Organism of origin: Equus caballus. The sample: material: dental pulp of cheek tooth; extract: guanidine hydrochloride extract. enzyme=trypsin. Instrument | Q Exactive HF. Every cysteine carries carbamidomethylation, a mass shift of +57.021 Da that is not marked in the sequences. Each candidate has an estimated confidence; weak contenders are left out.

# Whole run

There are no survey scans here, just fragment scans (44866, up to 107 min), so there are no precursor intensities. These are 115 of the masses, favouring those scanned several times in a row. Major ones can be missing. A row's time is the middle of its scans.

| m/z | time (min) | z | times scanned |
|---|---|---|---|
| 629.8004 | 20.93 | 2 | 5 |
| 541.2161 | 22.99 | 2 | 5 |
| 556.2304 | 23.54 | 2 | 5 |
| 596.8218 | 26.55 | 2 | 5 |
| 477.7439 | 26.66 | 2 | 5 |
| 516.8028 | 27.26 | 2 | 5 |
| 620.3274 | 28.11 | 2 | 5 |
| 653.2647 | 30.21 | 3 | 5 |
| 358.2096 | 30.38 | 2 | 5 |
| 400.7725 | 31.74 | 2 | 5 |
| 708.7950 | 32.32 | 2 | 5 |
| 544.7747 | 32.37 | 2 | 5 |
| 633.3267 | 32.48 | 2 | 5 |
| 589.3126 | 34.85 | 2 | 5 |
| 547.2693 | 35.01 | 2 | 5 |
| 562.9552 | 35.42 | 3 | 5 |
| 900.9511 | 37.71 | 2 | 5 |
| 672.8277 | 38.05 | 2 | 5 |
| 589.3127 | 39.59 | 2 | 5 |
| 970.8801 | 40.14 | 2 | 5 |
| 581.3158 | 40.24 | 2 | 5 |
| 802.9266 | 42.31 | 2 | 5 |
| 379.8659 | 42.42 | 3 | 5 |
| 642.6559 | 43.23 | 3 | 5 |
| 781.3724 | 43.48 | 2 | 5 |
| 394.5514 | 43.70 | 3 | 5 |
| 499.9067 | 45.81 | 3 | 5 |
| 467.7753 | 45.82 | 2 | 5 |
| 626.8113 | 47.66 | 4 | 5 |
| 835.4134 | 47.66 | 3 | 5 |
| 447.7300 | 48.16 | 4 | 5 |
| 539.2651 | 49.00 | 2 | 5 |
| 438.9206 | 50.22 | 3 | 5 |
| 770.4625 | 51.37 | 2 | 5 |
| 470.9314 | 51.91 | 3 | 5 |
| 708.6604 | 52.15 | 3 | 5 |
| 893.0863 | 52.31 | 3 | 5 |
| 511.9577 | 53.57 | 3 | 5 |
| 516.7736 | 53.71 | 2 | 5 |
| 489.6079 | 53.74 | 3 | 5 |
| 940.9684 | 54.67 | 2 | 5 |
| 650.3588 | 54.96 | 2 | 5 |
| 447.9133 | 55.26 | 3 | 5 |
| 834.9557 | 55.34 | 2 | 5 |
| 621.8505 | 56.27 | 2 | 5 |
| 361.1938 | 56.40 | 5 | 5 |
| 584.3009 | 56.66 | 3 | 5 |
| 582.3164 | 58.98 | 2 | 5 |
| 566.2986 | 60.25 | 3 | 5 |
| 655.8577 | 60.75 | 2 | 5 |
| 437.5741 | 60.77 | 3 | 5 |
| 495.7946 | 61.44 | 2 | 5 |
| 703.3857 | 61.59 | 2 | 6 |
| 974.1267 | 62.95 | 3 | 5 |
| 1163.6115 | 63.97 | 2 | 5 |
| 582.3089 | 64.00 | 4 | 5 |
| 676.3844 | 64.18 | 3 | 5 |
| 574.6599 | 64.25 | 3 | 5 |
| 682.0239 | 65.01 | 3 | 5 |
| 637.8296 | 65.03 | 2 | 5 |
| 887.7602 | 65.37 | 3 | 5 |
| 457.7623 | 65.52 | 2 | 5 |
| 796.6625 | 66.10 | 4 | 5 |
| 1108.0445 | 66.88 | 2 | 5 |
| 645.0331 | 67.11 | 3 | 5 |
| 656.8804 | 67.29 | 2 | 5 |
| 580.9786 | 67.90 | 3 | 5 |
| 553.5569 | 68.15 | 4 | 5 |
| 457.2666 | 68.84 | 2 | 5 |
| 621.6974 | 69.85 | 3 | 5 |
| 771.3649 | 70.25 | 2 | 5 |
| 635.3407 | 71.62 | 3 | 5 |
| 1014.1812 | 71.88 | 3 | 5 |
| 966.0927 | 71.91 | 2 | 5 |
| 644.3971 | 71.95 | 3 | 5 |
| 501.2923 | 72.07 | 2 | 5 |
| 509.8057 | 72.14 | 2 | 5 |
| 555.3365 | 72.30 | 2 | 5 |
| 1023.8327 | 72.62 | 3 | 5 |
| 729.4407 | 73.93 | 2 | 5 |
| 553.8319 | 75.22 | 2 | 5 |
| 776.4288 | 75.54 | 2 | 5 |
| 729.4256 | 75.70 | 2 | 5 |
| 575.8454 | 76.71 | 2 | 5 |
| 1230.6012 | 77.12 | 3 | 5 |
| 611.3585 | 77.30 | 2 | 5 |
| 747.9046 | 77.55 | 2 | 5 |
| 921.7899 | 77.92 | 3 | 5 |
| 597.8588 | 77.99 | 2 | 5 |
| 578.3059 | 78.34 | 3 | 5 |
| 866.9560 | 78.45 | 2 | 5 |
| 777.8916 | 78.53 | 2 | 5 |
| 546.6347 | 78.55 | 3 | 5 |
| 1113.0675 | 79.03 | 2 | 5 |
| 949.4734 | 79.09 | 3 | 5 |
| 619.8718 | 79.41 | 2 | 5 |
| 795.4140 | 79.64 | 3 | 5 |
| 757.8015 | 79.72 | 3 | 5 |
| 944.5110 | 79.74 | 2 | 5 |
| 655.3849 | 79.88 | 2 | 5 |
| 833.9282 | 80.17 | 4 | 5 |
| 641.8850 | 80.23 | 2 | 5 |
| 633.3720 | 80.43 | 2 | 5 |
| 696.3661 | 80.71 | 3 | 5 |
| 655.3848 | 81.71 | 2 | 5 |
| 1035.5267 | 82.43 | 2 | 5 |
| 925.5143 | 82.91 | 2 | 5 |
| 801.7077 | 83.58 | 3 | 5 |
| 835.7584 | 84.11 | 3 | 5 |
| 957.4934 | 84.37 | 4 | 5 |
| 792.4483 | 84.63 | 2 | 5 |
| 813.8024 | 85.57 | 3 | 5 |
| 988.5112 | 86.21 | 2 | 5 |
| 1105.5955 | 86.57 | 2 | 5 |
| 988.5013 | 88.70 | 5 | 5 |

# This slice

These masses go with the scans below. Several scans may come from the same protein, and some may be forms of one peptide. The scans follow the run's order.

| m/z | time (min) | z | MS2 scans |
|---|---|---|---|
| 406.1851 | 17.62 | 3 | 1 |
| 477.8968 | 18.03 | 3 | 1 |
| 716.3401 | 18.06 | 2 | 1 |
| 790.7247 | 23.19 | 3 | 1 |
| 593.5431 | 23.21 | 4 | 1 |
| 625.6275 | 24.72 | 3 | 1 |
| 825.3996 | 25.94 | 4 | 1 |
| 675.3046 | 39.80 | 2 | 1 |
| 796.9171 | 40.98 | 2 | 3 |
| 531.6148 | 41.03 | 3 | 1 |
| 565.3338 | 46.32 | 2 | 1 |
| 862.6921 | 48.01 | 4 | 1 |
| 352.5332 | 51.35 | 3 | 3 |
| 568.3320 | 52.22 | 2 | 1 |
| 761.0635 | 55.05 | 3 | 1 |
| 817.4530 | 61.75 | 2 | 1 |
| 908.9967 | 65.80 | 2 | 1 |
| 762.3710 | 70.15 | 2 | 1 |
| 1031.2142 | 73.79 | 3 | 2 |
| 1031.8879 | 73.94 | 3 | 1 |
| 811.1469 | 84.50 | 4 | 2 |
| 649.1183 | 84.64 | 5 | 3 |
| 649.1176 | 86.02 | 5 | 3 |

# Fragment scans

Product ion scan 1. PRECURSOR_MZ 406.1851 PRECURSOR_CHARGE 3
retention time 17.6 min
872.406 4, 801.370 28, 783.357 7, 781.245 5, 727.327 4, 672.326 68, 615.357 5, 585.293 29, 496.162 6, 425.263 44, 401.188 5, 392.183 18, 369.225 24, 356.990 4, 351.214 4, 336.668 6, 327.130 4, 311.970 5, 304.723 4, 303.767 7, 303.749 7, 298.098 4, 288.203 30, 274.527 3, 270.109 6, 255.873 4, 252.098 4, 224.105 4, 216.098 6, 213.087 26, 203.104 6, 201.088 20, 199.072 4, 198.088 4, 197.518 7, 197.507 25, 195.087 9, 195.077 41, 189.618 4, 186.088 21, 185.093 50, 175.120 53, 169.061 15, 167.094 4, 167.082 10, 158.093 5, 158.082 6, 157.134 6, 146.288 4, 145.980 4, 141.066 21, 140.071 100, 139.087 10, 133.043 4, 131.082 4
Candidate sequences:
1. ETGGAESCHIR, probability 0.99
From: Pentraxin-related protein PTX3 (PTX3, A0A9L0S9C2)
Assigned peaks:
133.043: Imm-C(cam)
158.093: y1-NH3
175.120: y1
186.088: int GGA
198.088: int TGG-H2O
201.088: int AE
203.104: a2
213.087: b2-H2O
216.098: int TGG
270.109: b3-H2O
288.203: y2
298.098: int CH
327.130: b4-H2O
336.668: y5++
392.183: y6-H2O++
401.188: y6++
425.263: y3
585.293: y4
672.326: y5
783.357: y6-H2O
801.370: y6
872.406: y7

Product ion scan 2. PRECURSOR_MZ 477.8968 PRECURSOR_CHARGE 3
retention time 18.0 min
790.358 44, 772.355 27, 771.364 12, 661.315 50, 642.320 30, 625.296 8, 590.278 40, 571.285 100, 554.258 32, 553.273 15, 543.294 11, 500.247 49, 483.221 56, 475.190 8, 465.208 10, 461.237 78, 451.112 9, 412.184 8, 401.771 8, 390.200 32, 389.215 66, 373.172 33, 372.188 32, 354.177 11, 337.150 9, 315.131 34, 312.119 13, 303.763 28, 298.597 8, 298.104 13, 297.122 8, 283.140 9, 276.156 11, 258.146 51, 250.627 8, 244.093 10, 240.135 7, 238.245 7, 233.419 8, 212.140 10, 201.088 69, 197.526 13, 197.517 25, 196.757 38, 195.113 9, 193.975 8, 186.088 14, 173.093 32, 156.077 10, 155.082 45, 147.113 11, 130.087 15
Candidate sequences:
1. KGDAQAAEAEANEK, probability 0.99
From: Neuromodulin (GAP43, A0A5F5PTB2)
Assigned peaks:
130.087: y1-NH3
147.113: y1
173.093: int AE-CO
186.088: int AN
201.088: int AE
244.093: int NE
250.627: b5++
258.146: y2-H2O
276.156: y2
283.140: b3-H2O
315.131: int DAQ
354.177: b4-H2O
372.188: b4
373.172: y3-NH3
390.200: y3
461.237: y4
483.221: b5-NH3
500.247: b5
553.273: b6-H2O
554.258: b6-NH3
571.285: b6
590.278: y5
625.296: b7-NH3
642.320: b7
661.315: y6
771.364: b8
772.355: y7-H2O
790.358: y7

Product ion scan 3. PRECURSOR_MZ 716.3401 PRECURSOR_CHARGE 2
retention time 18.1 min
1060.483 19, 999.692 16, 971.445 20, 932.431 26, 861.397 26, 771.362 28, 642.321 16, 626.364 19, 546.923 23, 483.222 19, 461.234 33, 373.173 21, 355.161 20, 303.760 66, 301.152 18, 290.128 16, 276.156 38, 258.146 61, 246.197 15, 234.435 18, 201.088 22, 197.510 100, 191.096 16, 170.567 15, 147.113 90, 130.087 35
The same neutral mass as scan 2, at another charge and at about the same time. Shared peaks include scan 2's b7, b8, y1, y2 and y4.
Candidate sequences:
1. KGDAQAAEAEANEK, probability 0.99
From: Neuromodulin (GAP43, A0A5F5PTB2)
Assigned peaks:
130.087: y1-NH3
147.113: y1
201.088: int AE
258.146: y2-H2O
276.156: y2
301.152: b3
355.161: b4-NH3
373.173: y3-NH3
461.234: y4
483.222: b5-NH3
642.321: b7
771.362: b8
861.397: y8
932.431: y9
971.445: b10
1060.483: y10

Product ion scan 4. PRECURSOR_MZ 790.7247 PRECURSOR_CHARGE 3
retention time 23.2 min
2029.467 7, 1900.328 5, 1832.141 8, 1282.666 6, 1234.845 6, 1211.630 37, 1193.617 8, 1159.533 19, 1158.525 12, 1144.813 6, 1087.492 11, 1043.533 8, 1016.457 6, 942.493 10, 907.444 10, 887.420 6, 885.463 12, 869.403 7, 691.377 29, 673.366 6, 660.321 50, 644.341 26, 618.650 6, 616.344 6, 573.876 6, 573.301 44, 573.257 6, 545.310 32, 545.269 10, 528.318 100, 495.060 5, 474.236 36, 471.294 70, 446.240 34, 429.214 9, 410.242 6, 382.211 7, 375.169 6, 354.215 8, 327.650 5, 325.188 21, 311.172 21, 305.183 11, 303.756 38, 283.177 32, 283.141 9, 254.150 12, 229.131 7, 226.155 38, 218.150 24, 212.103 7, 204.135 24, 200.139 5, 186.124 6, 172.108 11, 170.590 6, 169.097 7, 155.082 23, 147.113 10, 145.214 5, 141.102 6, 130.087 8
Candidate sequences:
1. KEGEGPSTTEAAPATGPKPEETGK as its M+1 isotope, probability 0.90
From: Neuromodulin (GAP43, A0A5F5PTB2)
Assigned peaks:
130.087: y1-NH3
147.113: y1
186.124: y2-H2O
204.135: y2
283.177: int GPK
305.183: y3
311.172: int AAPA
660.321: y6
869.403: b9-H2O
885.463: y8
887.420: b9
942.493: y9
1016.457: b10
1043.533: y10
1087.492: b11
1158.525: b12
1159.533: b12 M+1
1193.617: y12-H2O
1211.630: y12
1282.666: y13

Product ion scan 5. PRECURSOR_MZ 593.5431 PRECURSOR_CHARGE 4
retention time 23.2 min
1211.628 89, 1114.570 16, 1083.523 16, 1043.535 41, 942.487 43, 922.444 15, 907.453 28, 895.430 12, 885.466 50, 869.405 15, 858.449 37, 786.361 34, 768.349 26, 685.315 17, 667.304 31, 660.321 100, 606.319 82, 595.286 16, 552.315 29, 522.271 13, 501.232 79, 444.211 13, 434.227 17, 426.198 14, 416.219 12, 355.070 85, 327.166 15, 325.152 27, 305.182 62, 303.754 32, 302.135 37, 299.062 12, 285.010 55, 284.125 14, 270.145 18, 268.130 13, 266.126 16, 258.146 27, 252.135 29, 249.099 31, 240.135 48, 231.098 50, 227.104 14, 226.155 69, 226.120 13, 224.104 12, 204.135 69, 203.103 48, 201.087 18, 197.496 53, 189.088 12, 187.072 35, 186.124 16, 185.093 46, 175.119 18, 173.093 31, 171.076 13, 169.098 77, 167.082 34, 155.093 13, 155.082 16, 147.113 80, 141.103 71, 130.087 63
Candidate sequences:
1. KEGEGPSTTEAAPATGPKPEETGK as its M+2 isotope, probability 0.99
From: Neuromodulin (GAP43, A0A5F5PTB2)
Assigned peaks:
130.087: y1-NH3
141.103: int AP-CO
147.113: y1
155.082: int GP
167.082: int PS-H2O
169.098: int AP
171.076: int ST-H2O
173.093: int AT
185.093: int PS
186.124: y2-H2O
187.072: int EG
189.088: int ST
201.087: int EA
203.103: int TT
204.135: y2
226.155: int PK
227.104: int PE
231.098: int TE
240.135: b2-H2O
252.135: int PAT-H2O
258.146: b2
270.145: int PAT
284.125: int EGP
302.135: int TEA
305.182: y3
327.166: int PATG
416.219: y4-H2O
426.198: b4-H2O
434.227: y4
444.211: b4
501.232: b5
522.271: y10++
552.315: int PATGPK
606.319: y12++
660.321: y6
667.304: b7-H2O
685.315: b7
768.349: b8-H2O
786.361: b8
869.405: b9-H2O
885.466: y8
895.430: b19-NH3++
942.487: y9
1043.535: y10
1083.523: b22++
1114.570: y11
1211.628: y12

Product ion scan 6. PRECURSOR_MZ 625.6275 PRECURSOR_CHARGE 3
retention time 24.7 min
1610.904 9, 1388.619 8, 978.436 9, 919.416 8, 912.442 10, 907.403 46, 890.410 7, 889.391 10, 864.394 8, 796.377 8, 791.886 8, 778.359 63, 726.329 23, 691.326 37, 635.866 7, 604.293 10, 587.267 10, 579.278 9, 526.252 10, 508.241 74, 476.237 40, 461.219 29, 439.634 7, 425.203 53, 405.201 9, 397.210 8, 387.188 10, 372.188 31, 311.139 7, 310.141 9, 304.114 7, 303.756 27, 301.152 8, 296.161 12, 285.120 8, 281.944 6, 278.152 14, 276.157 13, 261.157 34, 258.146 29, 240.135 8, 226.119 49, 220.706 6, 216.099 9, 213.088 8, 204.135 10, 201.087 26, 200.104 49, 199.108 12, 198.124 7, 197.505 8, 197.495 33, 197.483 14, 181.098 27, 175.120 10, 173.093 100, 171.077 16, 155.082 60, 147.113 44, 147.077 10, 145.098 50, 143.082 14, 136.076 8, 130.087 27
Candidate sequences:
1. ATAQPPTETAESSQAEEK, probability 0.99
From: Neuromodulin (GAP43, A0A5F5PTB2)
Assigned peaks:
130.087: y1-NH3
145.098: a2
147.113: y1
155.082: b2-H2O
173.093: b2
181.098: int PT-H2O
199.108: int PT
200.104: int AQ
201.087: int AE
216.099: int SQ
226.119: b3-H2O
258.146: y2-H2O
276.157: y2
278.152: int PPT-H2O
296.161: int PPT
301.152: int TAQ
304.114: int ESS
372.188: b4
387.188: y3-H2O
405.201: y3
425.203: int PPTE
476.237: y4
526.252: int PPTET
587.267: y5-NH3
604.293: y5
691.326: y6
778.359: y7
796.377: b8
889.391: y8-H2O
907.403: y8
978.436: y9
1388.619: y13-H2O

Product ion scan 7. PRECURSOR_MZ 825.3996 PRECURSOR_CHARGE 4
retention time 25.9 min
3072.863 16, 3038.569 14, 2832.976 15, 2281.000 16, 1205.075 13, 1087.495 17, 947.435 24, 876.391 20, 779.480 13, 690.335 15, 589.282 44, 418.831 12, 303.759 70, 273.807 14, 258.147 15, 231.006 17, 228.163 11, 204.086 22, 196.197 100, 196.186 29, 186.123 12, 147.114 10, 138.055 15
Candidate sequences:
1. KEGEGPSTTEAAPATGPKPEETGKAGETPSEEK as its M+1 isotope, probability 0.60
2. anything else, probability 0.40
From: Neuromodulin (GAP43, A0A5F5PTB2), if the peptide is right
Assigned peaks:
147.114: y1
258.147: b2
589.282: y5
690.335: y6
876.391: y8
947.435: y9
1087.495: b11

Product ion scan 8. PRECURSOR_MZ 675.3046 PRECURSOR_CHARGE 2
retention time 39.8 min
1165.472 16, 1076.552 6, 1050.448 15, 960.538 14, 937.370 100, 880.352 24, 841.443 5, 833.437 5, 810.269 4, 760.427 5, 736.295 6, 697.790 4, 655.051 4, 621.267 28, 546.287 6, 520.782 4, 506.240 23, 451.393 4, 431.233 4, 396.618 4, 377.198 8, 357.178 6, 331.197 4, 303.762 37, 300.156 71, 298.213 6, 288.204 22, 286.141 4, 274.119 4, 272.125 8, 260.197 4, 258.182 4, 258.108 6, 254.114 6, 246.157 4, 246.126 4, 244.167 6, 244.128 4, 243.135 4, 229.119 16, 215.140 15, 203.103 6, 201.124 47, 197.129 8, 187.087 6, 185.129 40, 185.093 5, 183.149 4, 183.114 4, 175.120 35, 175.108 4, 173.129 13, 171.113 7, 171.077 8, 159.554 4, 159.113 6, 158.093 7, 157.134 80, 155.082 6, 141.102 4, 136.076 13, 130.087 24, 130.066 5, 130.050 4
Candidate sequences:
1. ALDIGGSDDEMAR, probability 0.99
From: Acylamino-acid-releasing enzyme (APEH, A0A9L0T0T0)
Assigned peaks:
157.134: a2
158.093: y1-NH3
171.113: int IG
175.120: y1
185.129: b2
201.124: int LD-CO
229.119: int LD
246.157: y2
286.141: int DIG
300.156: b3
377.198: y3
506.240: y4
621.267: y5
736.295: y6
880.352: y8
937.370: y9
1050.448: y10
1165.472: y11

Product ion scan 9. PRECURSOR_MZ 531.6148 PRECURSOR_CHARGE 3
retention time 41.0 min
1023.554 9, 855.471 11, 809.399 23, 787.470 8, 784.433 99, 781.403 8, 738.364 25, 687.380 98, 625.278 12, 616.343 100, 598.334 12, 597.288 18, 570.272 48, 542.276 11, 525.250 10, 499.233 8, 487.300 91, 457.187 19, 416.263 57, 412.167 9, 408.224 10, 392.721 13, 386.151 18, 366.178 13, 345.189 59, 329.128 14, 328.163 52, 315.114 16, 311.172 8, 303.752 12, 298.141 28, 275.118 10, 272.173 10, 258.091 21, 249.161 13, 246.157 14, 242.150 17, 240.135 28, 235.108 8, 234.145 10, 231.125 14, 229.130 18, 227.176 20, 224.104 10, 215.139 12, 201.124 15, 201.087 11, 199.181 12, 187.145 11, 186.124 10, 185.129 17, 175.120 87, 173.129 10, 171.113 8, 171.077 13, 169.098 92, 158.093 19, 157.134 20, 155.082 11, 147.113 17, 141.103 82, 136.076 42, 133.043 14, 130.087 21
Candidate sequences:
1. LAGPCAPAAPAEAGLAR, probability 0.99
From: Pentraxin-related protein PTX3 (PTX3, A0A9L0S9C2)
Assigned peaks:
133.043: Imm-C(cam)
141.103: int AP-CO
155.082: int GP
157.134: a2
158.093: y1-NH3
169.098: int AP
171.113: int GL
175.120: y1
185.129: b2
201.087: int AE
229.130: y2-NH3
240.135: int APA
242.150: b3
246.157: y2
258.091: int PC
298.141: int PAE
311.172: int APAA
315.114: int GPC
329.128: int PCA
386.151: int AGPC
392.721: y8++
408.224: int PAAPA
416.263: y4
487.300: y5
499.233: b5
542.276: a6
570.272: b6
598.334: y6-H2O
616.343: y6
687.380: y7
738.364: b8
781.403: a9
784.433: y8
809.399: b9
855.471: y9
1023.554: y11

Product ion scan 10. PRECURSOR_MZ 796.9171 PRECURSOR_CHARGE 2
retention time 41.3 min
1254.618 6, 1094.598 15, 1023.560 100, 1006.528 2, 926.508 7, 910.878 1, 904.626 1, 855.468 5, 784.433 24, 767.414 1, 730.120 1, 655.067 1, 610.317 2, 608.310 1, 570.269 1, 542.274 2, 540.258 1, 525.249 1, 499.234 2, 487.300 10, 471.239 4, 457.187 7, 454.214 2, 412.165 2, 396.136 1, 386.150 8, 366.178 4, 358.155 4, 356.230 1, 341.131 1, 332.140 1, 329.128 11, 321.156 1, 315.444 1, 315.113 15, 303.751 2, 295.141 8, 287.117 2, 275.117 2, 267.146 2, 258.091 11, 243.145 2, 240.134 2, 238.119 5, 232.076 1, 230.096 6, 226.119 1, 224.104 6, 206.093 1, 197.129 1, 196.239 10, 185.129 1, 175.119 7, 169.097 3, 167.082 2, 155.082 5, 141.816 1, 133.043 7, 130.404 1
The same neutral mass as scan 9, in a different charge state and at about the same time. Recurring here: scan 9's b2, b5, b6, y1, y5, y8, y9 and y11.
Candidate sequences:
1. LAGPCAPAAPAEAGLAR, probability 0.99
From: Pentraxin-related protein PTX3 (PTX3, A0A9L0S9C2)
Assigned peaks:
133.043: Imm-C(cam)
155.082: int GP
169.097: int AP
175.119: y1
185.129: b2
226.119: int AGP
230.096: int PC-CO
232.076: int CA
240.134: int APA
258.091: int PC
315.113: int GPC
329.128: int PCA
386.150: int AGPC
471.239: a5
487.300: y5
499.234: b5
542.274: a6
570.269: b6
784.433: y8
855.468: y9
926.508: y10
1006.528: y11-NH3
1023.560: y11
1094.598: y12
1254.618: y13

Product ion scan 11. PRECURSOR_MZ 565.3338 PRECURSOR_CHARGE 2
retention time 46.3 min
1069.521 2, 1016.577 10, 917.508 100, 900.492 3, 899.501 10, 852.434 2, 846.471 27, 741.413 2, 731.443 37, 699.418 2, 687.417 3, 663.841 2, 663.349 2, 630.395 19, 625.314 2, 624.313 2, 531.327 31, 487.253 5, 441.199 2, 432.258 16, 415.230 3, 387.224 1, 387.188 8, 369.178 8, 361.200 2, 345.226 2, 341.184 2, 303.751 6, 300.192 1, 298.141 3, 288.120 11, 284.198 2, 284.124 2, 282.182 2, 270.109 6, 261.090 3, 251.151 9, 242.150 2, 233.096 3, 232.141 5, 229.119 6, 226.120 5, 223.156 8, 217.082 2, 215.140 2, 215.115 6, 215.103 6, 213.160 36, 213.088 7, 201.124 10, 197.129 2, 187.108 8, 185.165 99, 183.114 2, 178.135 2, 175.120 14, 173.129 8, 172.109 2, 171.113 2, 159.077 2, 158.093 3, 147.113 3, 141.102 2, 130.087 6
Candidate sequences:
1. LVADTVVSLGR, probability 0.99
From: Pentraxin-related protein PTX3 (PTX3, A0A9L0S9C2)
Assigned peaks:
158.093: y1-NH3
171.113: int VA
173.129: int TV-CO
175.120: y1
183.114: int TV-H2O
185.165: a2
187.108: int VS
201.124: int TV
213.160: b2
215.115: y2-NH3
217.082: int DT
232.141: y2
270.109: int ADT-H2O
282.182: int TVV-H2O
284.198: b3
288.120: int ADT
300.192: int TVV
345.226: y3
387.188: int VADT
387.224: int TVVS
415.230: y4-NH3
432.258: y4
531.327: y5
630.395: y6
731.443: y7
846.471: y8
899.501: y9-H2O
917.508: y9
1016.577: y10

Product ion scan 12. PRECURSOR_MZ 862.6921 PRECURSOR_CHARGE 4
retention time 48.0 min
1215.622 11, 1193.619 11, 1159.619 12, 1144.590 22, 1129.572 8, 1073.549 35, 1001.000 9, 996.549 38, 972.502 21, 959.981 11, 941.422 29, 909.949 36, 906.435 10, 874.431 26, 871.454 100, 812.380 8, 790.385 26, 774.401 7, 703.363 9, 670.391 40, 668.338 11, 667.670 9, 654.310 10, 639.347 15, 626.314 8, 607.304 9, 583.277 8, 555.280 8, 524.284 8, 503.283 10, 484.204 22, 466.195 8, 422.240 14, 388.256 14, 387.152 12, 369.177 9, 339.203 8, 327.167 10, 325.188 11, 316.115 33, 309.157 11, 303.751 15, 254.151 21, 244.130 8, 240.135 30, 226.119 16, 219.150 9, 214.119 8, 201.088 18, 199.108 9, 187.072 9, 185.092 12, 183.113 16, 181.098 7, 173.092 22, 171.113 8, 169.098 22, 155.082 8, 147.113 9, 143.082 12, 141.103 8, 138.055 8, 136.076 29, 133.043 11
Candidate sequences:
1. AEDAPAKEEPKQADVPAAVTAAAAATTPAAEDVAAK as its M+1 isotope, probability 0.99
From: Neuromodulin (GAP43, A0A5F5PTB2)
Assigned peaks:
141.103: int AP-CO
143.082: int AA
147.113: y1
169.098: int AP
171.113: int AV
173.092: a2
181.098: int TP-H2O
187.072: int DA
199.108: int TP
201.088: b2
214.119: int AAA
226.119: int TAA-H2O
240.135: int APA
244.130: int TAA
316.115: b3
339.203: int VPAA
369.177: int PAAE
387.152: b4
388.256: y4
466.195: b5-H2O
484.204: b5
503.283: y5
555.280: int PAKEE
583.277: int PAAEDV
639.347: int PKQADV
703.363: y7
774.401: y8
790.385: b15++
812.380: b8
871.454: y9
874.431: b17++
909.949: b18++
941.422: b9
972.502: y10
1001.000: b20-H2O++
1073.549: y11
1144.590: y12
1215.622: y13

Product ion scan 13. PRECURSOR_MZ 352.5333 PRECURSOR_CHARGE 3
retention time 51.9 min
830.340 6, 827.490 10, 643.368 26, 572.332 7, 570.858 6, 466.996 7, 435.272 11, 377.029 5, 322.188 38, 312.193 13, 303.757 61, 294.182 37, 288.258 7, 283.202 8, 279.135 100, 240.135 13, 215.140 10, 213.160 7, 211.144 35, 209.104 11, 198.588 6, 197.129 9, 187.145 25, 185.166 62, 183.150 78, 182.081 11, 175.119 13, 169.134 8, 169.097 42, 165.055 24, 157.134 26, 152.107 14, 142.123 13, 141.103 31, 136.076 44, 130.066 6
Candidate sequences:
1. MPALAHIFR, probability 0.90
From: Guanine deaminase (GDA, A0A9L0RZV4)
Assigned peaks:
175.119: y1
322.188: y2
435.272: y3
572.332: y4
643.368: y5
827.490: y7

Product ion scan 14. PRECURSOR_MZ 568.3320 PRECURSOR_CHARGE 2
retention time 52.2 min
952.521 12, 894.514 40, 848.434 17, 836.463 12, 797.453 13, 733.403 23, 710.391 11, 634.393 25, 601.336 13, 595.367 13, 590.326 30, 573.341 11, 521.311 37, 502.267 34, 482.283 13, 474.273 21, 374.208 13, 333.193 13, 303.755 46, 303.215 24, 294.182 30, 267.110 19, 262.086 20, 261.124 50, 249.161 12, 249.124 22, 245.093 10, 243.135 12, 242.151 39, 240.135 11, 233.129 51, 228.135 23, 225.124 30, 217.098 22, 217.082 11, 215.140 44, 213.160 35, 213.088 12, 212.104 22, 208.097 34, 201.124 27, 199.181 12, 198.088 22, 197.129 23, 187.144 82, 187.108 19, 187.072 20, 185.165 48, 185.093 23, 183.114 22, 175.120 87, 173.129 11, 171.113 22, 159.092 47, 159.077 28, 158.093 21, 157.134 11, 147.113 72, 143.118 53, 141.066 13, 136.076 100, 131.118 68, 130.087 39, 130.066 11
Candidate sequences:
1. IQPYIGAVFK, probability 0.99
From: Enoyl reductase (ER) domain-containing protein (LOC100062369, F7CZS1)
Assigned peaks:
130.087: y1-NH3
136.076: Imm-Y
147.113: y1
225.124: b2-NH3
228.135: int GAV
242.151: b2
294.182: y2
374.208: int PYI
474.273: a4
502.267: b4
521.311: y5
601.336: int PYIGAV
634.393: y6
797.453: y7
894.514: y8

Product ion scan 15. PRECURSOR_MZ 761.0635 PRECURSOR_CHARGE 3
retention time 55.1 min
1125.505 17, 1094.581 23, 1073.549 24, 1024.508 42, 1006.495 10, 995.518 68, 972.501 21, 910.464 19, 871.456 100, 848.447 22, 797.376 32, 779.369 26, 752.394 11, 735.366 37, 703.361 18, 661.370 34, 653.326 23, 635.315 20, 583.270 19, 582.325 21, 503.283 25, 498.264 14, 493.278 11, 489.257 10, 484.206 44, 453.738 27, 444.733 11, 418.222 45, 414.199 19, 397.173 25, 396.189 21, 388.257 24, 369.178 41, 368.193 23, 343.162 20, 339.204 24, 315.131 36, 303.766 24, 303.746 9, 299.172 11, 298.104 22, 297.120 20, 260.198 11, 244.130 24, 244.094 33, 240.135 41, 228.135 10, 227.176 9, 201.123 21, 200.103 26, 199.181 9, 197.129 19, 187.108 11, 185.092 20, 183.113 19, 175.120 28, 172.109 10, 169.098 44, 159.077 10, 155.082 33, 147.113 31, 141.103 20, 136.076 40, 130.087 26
Candidate sequences:
1. QADVPAAVTAAAAATTPAAEDVAAK, probability 0.99
From: Neuromodulin (GAP43, A0A5F5PTB2)
Assigned peaks:
130.087: y1-NH3
147.113: y1
172.109: a2
200.103: b2
201.123: y2-NH3
240.135: int PAA
244.130: int TAA
297.120: b3-H2O
298.104: b3-NH3
315.131: b3
339.204: int VPAA
369.178: int PAAE
388.257: y4
396.189: b4-H2O
397.173: b4-NH3
414.199: b4
484.206: int PAAED
503.283: y5
583.270: int PAAEDV
635.315: b7-H2O
653.326: b7
703.361: y7
735.366: b8-NH3
752.394: b8
871.456: y9
972.501: y10
995.518: b11
1073.549: y11

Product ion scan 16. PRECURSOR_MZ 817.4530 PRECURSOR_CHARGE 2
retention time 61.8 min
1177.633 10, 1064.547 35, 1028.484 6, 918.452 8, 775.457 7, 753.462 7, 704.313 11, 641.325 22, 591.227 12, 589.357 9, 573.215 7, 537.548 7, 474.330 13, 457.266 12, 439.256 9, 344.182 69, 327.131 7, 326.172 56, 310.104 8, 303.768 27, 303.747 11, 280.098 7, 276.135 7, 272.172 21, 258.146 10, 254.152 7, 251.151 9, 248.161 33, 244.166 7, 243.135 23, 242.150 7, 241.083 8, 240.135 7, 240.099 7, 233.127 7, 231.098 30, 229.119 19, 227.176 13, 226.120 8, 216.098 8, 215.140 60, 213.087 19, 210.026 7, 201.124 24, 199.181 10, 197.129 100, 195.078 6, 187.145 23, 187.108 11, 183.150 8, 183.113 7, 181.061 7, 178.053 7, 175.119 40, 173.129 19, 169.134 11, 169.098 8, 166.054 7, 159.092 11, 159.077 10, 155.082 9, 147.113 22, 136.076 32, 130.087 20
Candidate sequences:
1. ITELLSSDSVDLLTK, probability 0.99
From: Serpin B6 (SERPINB6, A0A9L0SEM8)
Assigned peaks:
130.087: y1-NH3
147.113: y1
169.098: int SV-H2O
173.129: int LS-CO
183.113: int LS-H2O
187.108: int SV
187.145: a2
197.129: b2-H2O
199.181: int LL-CO
201.124: int LS
213.087: int TE-H2O
215.140: b2
227.176: int LL
229.119: int DL
231.098: int TE
243.135: int EL
248.161: y2
326.172: b3-H2O
344.182: b3
439.256: b4-H2O
457.266: b4
474.330: y4
589.357: y5
775.457: y7
1064.547: y10
1177.633: y11

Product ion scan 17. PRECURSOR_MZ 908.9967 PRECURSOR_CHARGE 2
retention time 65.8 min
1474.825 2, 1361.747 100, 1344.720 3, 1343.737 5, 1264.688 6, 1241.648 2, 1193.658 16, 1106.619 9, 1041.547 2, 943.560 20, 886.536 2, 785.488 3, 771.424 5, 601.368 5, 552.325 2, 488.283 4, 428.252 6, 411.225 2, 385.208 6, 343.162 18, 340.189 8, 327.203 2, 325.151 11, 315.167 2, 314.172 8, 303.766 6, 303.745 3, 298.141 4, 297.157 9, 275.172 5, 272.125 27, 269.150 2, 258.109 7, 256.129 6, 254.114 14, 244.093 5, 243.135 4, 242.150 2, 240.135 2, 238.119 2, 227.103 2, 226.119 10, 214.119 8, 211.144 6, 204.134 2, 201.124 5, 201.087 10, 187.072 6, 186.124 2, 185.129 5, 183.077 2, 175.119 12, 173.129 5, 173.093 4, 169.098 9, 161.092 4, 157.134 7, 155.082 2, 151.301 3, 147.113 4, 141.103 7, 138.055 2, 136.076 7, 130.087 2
Candidate sequences:
1. EAAALPASYGTAILALER, probability 0.99
From: Enoyl reductase (ER) domain-containing protein (LOC100062369, F7CZS1)
Assigned peaks:
136.076: Imm-Y
141.103: int PA-CO
157.134: int AL-CO
169.098: int PA
173.093: a2
175.119: y1
183.077: b2-H2O
185.129: int AL
201.087: b2
211.144: int LP
214.119: int AAA
238.119: int PAS-H2O
243.135: int LE
254.114: b3-H2O
256.129: int PAS
272.125: b3
314.172: int ALE
315.167: a4
325.151: b4-H2O
327.203: int AAAL
343.162: b4
488.283: y4
601.368: y5
785.488: y7
886.536: y8
943.560: y9
1106.619: y10
1193.658: y11
1264.688: y12
1343.737: y13-H2O
1344.720: y13-NH3
1361.747: y13
1474.825: y14

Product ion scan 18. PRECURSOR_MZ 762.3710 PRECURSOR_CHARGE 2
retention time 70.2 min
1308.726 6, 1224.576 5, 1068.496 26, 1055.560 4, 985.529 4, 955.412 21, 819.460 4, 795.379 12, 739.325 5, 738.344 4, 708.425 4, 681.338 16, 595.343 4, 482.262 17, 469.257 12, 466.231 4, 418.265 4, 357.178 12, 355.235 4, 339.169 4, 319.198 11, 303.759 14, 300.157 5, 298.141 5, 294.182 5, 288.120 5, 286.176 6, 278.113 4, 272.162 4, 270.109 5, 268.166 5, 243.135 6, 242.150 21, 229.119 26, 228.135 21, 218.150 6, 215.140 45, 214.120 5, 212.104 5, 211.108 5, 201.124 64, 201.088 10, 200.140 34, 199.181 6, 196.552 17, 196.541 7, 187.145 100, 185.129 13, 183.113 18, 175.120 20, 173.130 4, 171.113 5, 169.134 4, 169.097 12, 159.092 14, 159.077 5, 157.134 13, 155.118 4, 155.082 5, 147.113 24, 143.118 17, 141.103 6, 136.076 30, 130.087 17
Candidate sequences:
1. DIAGVLCNPDFFR, probability 0.99
From: Ribosyldihydronicotinamide dehydrogenase [quinone] (NQO2, A0A9L0RDR6)
Assigned peaks:
175.120: y1
201.124: a2
211.108: b2-H2O
228.135: int AGV
229.119: b2
242.150: int IAG
272.162: a3
300.157: b3
339.169: b4-H2O
357.178: b4
469.257: y3
681.338: y5
795.379: y6
955.412: y7
1068.496: y8
1224.576: y10

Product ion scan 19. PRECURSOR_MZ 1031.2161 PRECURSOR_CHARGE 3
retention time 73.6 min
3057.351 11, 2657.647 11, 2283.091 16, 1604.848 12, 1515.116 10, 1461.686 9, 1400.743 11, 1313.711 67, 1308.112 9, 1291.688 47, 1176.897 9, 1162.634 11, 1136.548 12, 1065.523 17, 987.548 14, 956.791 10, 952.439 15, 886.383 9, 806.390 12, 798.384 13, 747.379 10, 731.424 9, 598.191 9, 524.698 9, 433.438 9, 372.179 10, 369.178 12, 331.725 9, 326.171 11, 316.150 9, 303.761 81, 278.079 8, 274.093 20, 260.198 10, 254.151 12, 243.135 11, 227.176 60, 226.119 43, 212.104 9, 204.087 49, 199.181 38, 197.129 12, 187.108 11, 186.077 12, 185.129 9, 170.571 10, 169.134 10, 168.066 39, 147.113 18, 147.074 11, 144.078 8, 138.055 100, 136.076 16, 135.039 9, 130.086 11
Candidate sequences:
1. LLIPDRDPLEEIAESSPQTAANSAAELLK, probability 0.90
From: Tensin 3 (TNS3, A0A3Q2I8X2)
Assigned peaks:
130.086: y1-NH3
147.113: y1
199.181: a2
227.176: b2
260.198: y2
326.171: int IPD
372.179: int LEE
731.424: y7
987.548: y10
1162.634: b10
1291.688: b11
1313.711: y13
1400.743: y14
1604.848: b14

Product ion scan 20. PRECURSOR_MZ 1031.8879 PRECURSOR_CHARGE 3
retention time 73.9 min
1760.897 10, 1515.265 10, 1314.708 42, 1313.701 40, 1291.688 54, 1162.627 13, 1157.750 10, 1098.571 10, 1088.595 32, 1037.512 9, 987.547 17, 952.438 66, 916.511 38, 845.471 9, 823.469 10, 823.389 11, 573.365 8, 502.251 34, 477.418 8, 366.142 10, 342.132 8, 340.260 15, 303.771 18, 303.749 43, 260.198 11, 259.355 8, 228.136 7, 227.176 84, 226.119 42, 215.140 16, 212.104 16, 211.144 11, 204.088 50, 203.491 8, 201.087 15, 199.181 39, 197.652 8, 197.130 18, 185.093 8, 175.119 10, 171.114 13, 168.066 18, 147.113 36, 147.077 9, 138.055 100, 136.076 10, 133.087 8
Candidate sequences:
1. LLIPDRDPLEEIAESSPQTAANSAAELLK as its M+2 isotope, probability 0.90
From: Tensin 3 (TNS3, A0A3Q2I8X2)
Assigned peaks:
147.113: y1
199.181: a2
227.176: b2
260.198: y2
340.260: b3
573.365: y5
823.469: b7
845.471: y8
916.511: y9
987.547: y10
1088.595: y11
1291.688: b11
1313.701: y13
1314.708: y13 M+1
1760.897: b16-H2O

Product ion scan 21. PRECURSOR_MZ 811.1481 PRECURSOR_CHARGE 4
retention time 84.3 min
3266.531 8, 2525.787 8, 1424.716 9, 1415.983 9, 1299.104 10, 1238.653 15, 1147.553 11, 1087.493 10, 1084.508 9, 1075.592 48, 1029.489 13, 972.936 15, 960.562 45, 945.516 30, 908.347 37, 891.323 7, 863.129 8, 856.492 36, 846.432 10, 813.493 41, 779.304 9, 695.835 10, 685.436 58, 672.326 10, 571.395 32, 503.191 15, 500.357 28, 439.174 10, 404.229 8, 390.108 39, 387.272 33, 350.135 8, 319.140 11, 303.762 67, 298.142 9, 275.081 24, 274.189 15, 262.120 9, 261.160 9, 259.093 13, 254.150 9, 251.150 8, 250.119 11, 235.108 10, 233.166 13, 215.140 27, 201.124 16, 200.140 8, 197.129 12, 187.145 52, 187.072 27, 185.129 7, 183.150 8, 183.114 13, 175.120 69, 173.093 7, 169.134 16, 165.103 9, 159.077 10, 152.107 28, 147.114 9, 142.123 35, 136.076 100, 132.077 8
Candidate sequences:
1. LTGFNIWDHVLSNEEIRETGGAESCHIR as its M+1 isotope, probability 0.90
From: Pentraxin-related protein PTX3 (PTX3, A0A9L0S9C2)
Assigned peaks:
175.120: y1
187.145: a2
197.129: b2-H2O
215.140: b2
254.150: b3-H2O
672.326: y5
972.936: y17++
1029.489: y18++
1084.508: b9
1087.493: y10
1147.553: y20++

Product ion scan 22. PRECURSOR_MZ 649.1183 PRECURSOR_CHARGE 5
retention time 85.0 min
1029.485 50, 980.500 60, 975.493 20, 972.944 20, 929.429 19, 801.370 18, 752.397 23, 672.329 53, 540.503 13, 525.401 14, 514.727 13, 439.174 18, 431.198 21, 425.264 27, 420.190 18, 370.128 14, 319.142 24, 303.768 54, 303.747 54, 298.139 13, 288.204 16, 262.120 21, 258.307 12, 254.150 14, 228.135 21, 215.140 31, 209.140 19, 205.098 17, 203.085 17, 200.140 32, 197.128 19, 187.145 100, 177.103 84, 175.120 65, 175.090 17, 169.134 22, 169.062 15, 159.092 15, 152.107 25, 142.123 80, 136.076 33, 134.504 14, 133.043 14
Candidate sequences:
1. LTGFNIWDHVLSNEEIRETGGAESCHIR as its M+1 isotope, probability 0.85
2. anything else, probability 0.15
From: Pentraxin-related protein PTX3 (PTX3, A0A9L0S9C2)
Assigned peaks:
133.043: Imm-C(cam)
159.092: Imm-W
175.120: y1
187.145: a2
197.128: b2-H2O
215.140: b2
254.150: b3-H2O
288.204: y2
319.142: int GFN
420.190: int TGFN
425.264: y3
439.174: int WDH
672.329: y5
801.370: y6
929.429: y8
972.944: y17++
1029.485: y18++

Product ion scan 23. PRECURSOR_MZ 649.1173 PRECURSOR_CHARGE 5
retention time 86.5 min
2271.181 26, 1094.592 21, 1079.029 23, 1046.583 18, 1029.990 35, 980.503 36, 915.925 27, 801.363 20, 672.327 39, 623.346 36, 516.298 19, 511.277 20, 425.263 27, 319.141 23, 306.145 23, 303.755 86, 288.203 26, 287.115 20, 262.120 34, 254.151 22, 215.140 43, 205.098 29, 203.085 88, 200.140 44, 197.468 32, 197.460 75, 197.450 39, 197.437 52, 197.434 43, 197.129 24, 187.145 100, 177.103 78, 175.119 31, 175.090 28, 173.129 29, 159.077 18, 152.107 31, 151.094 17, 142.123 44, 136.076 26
Candidate sequences:
1. LTGFNIWDHVLSNEEIRETGGAESCHIR as its M+1 isotope, probability 0.65
2. LTGFN[+0.9840]IWDHVLSNEEIRETGGAESCHIR, probability 0.15
3. LTGFNIWDHVLSN[+0.9840]EEIRETGGAESCHIR, probability 0.10
From: Pentraxin-related protein PTX3 (PTX3, A0A9L0S9C2)
Assigned peaks for the first candidate:
175.119: y1
187.145: a2
197.129: b2-H2O
215.140: b2
254.151: b3-H2O
288.203: y2
306.145: int TGF
319.141: int GFN
425.263: y3
672.327: y5
801.363: y6
1079.029: y19++

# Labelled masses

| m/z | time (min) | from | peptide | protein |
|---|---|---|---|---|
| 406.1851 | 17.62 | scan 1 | ETGGAESCHIR | PTX3 |
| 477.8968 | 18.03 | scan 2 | KGDAQAAEAEANEK | GAP43 |
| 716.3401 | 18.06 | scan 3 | KGDAQAAEAEANEK | GAP43 |
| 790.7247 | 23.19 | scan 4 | KEGEGPSTTEAAPATGPKPEETGK as its M+1 isotope | GAP43 |
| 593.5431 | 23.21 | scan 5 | KEGEGPSTTEAAPATGPKPEETGK as its M+2 isotope | GAP43 |
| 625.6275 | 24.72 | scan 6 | ATAQPPTETAESSQAEEK | GAP43 |
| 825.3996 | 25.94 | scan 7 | KEGEGPSTTEAAPATGPKPEETGKAGETPSEEK as its M+1 isotope (uncertain) | GAP43, if the peptide is right |
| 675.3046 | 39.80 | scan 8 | ALDIGGSDDEMAR | APEH |
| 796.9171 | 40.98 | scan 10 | LAGPCAPAAPAEAGLAR | PTX3 |
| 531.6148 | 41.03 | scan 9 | LAGPCAPAAPAEAGLAR | PTX3 |
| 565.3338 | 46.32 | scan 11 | LVADTVVSLGR | PTX3 |
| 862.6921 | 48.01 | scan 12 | AEDAPAKEEPKQADVPAAVTAAAAATTPAAEDVAAK as its M+1 isotope | GAP43 |
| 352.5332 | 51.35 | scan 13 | MPALAHIFR | GDA |
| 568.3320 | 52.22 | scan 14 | IQPYIGAVFK | Enoyl reductase (ER) domain-containing protein (F7CZS1) |
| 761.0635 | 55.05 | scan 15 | QADVPAAVTAAAAATTPAAEDVAAK | GAP43 |
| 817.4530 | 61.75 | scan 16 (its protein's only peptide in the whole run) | ITELLSSDSVDLLTK | SERPINB6 (rests on one peptide) |
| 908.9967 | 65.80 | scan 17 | EAAALPASYGTAILALER | Enoyl reductase (ER) domain-containing protein (F7CZS1) |
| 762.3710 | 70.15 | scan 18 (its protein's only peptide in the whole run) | DIAGVLCNPDFFR | NQO2 (rests on one peptide) |
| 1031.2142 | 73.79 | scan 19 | LLIPDRDPLEEIAESSPQTAANSAAELLK | TNS3 |
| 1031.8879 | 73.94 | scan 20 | LLIPDRDPLEEIAESSPQTAANSAAELLK as its M+2 isotope | TNS3 |
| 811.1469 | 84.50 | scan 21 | LTGFNIWDHVLSNEEIRETGGAESCHIR as its M+1 isotope | PTX3 |
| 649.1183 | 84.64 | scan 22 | LTGFNIWDHVLSNEEIRETGGAESCHIR as its M+1 isotope | PTX3 |
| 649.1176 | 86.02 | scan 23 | LTGFNIWDHVLSNEEIRETGGAESCHIR as its M+1 isotope (uncertain) | PTX3 |

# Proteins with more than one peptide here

- Scans 1, 9, 10, 11, 21, 22 and 23: 4 peptides of Pentraxin-related protein PTX3 (PTX3, A0A9L0S9C2). These scans cover residues 99-115, 242-252 and 319-346 of its 367 residues.
- Scans 2, 3, 4, 5, 6, 12 and 15: 5 peptides of Neuromodulin (GAP43, A0A5F5PTB2). These scans cover residues 77-90, 103-126 and 181-234 of its 263 residues. Scan 7 may belong here too.
- Scans 14 and 17: 2 peptides of Enoyl reductase (ER) domain-containing protein (LOC100062369, F7CZS1). These scans cover residues 140-157 and 316-325 of its 350 residues.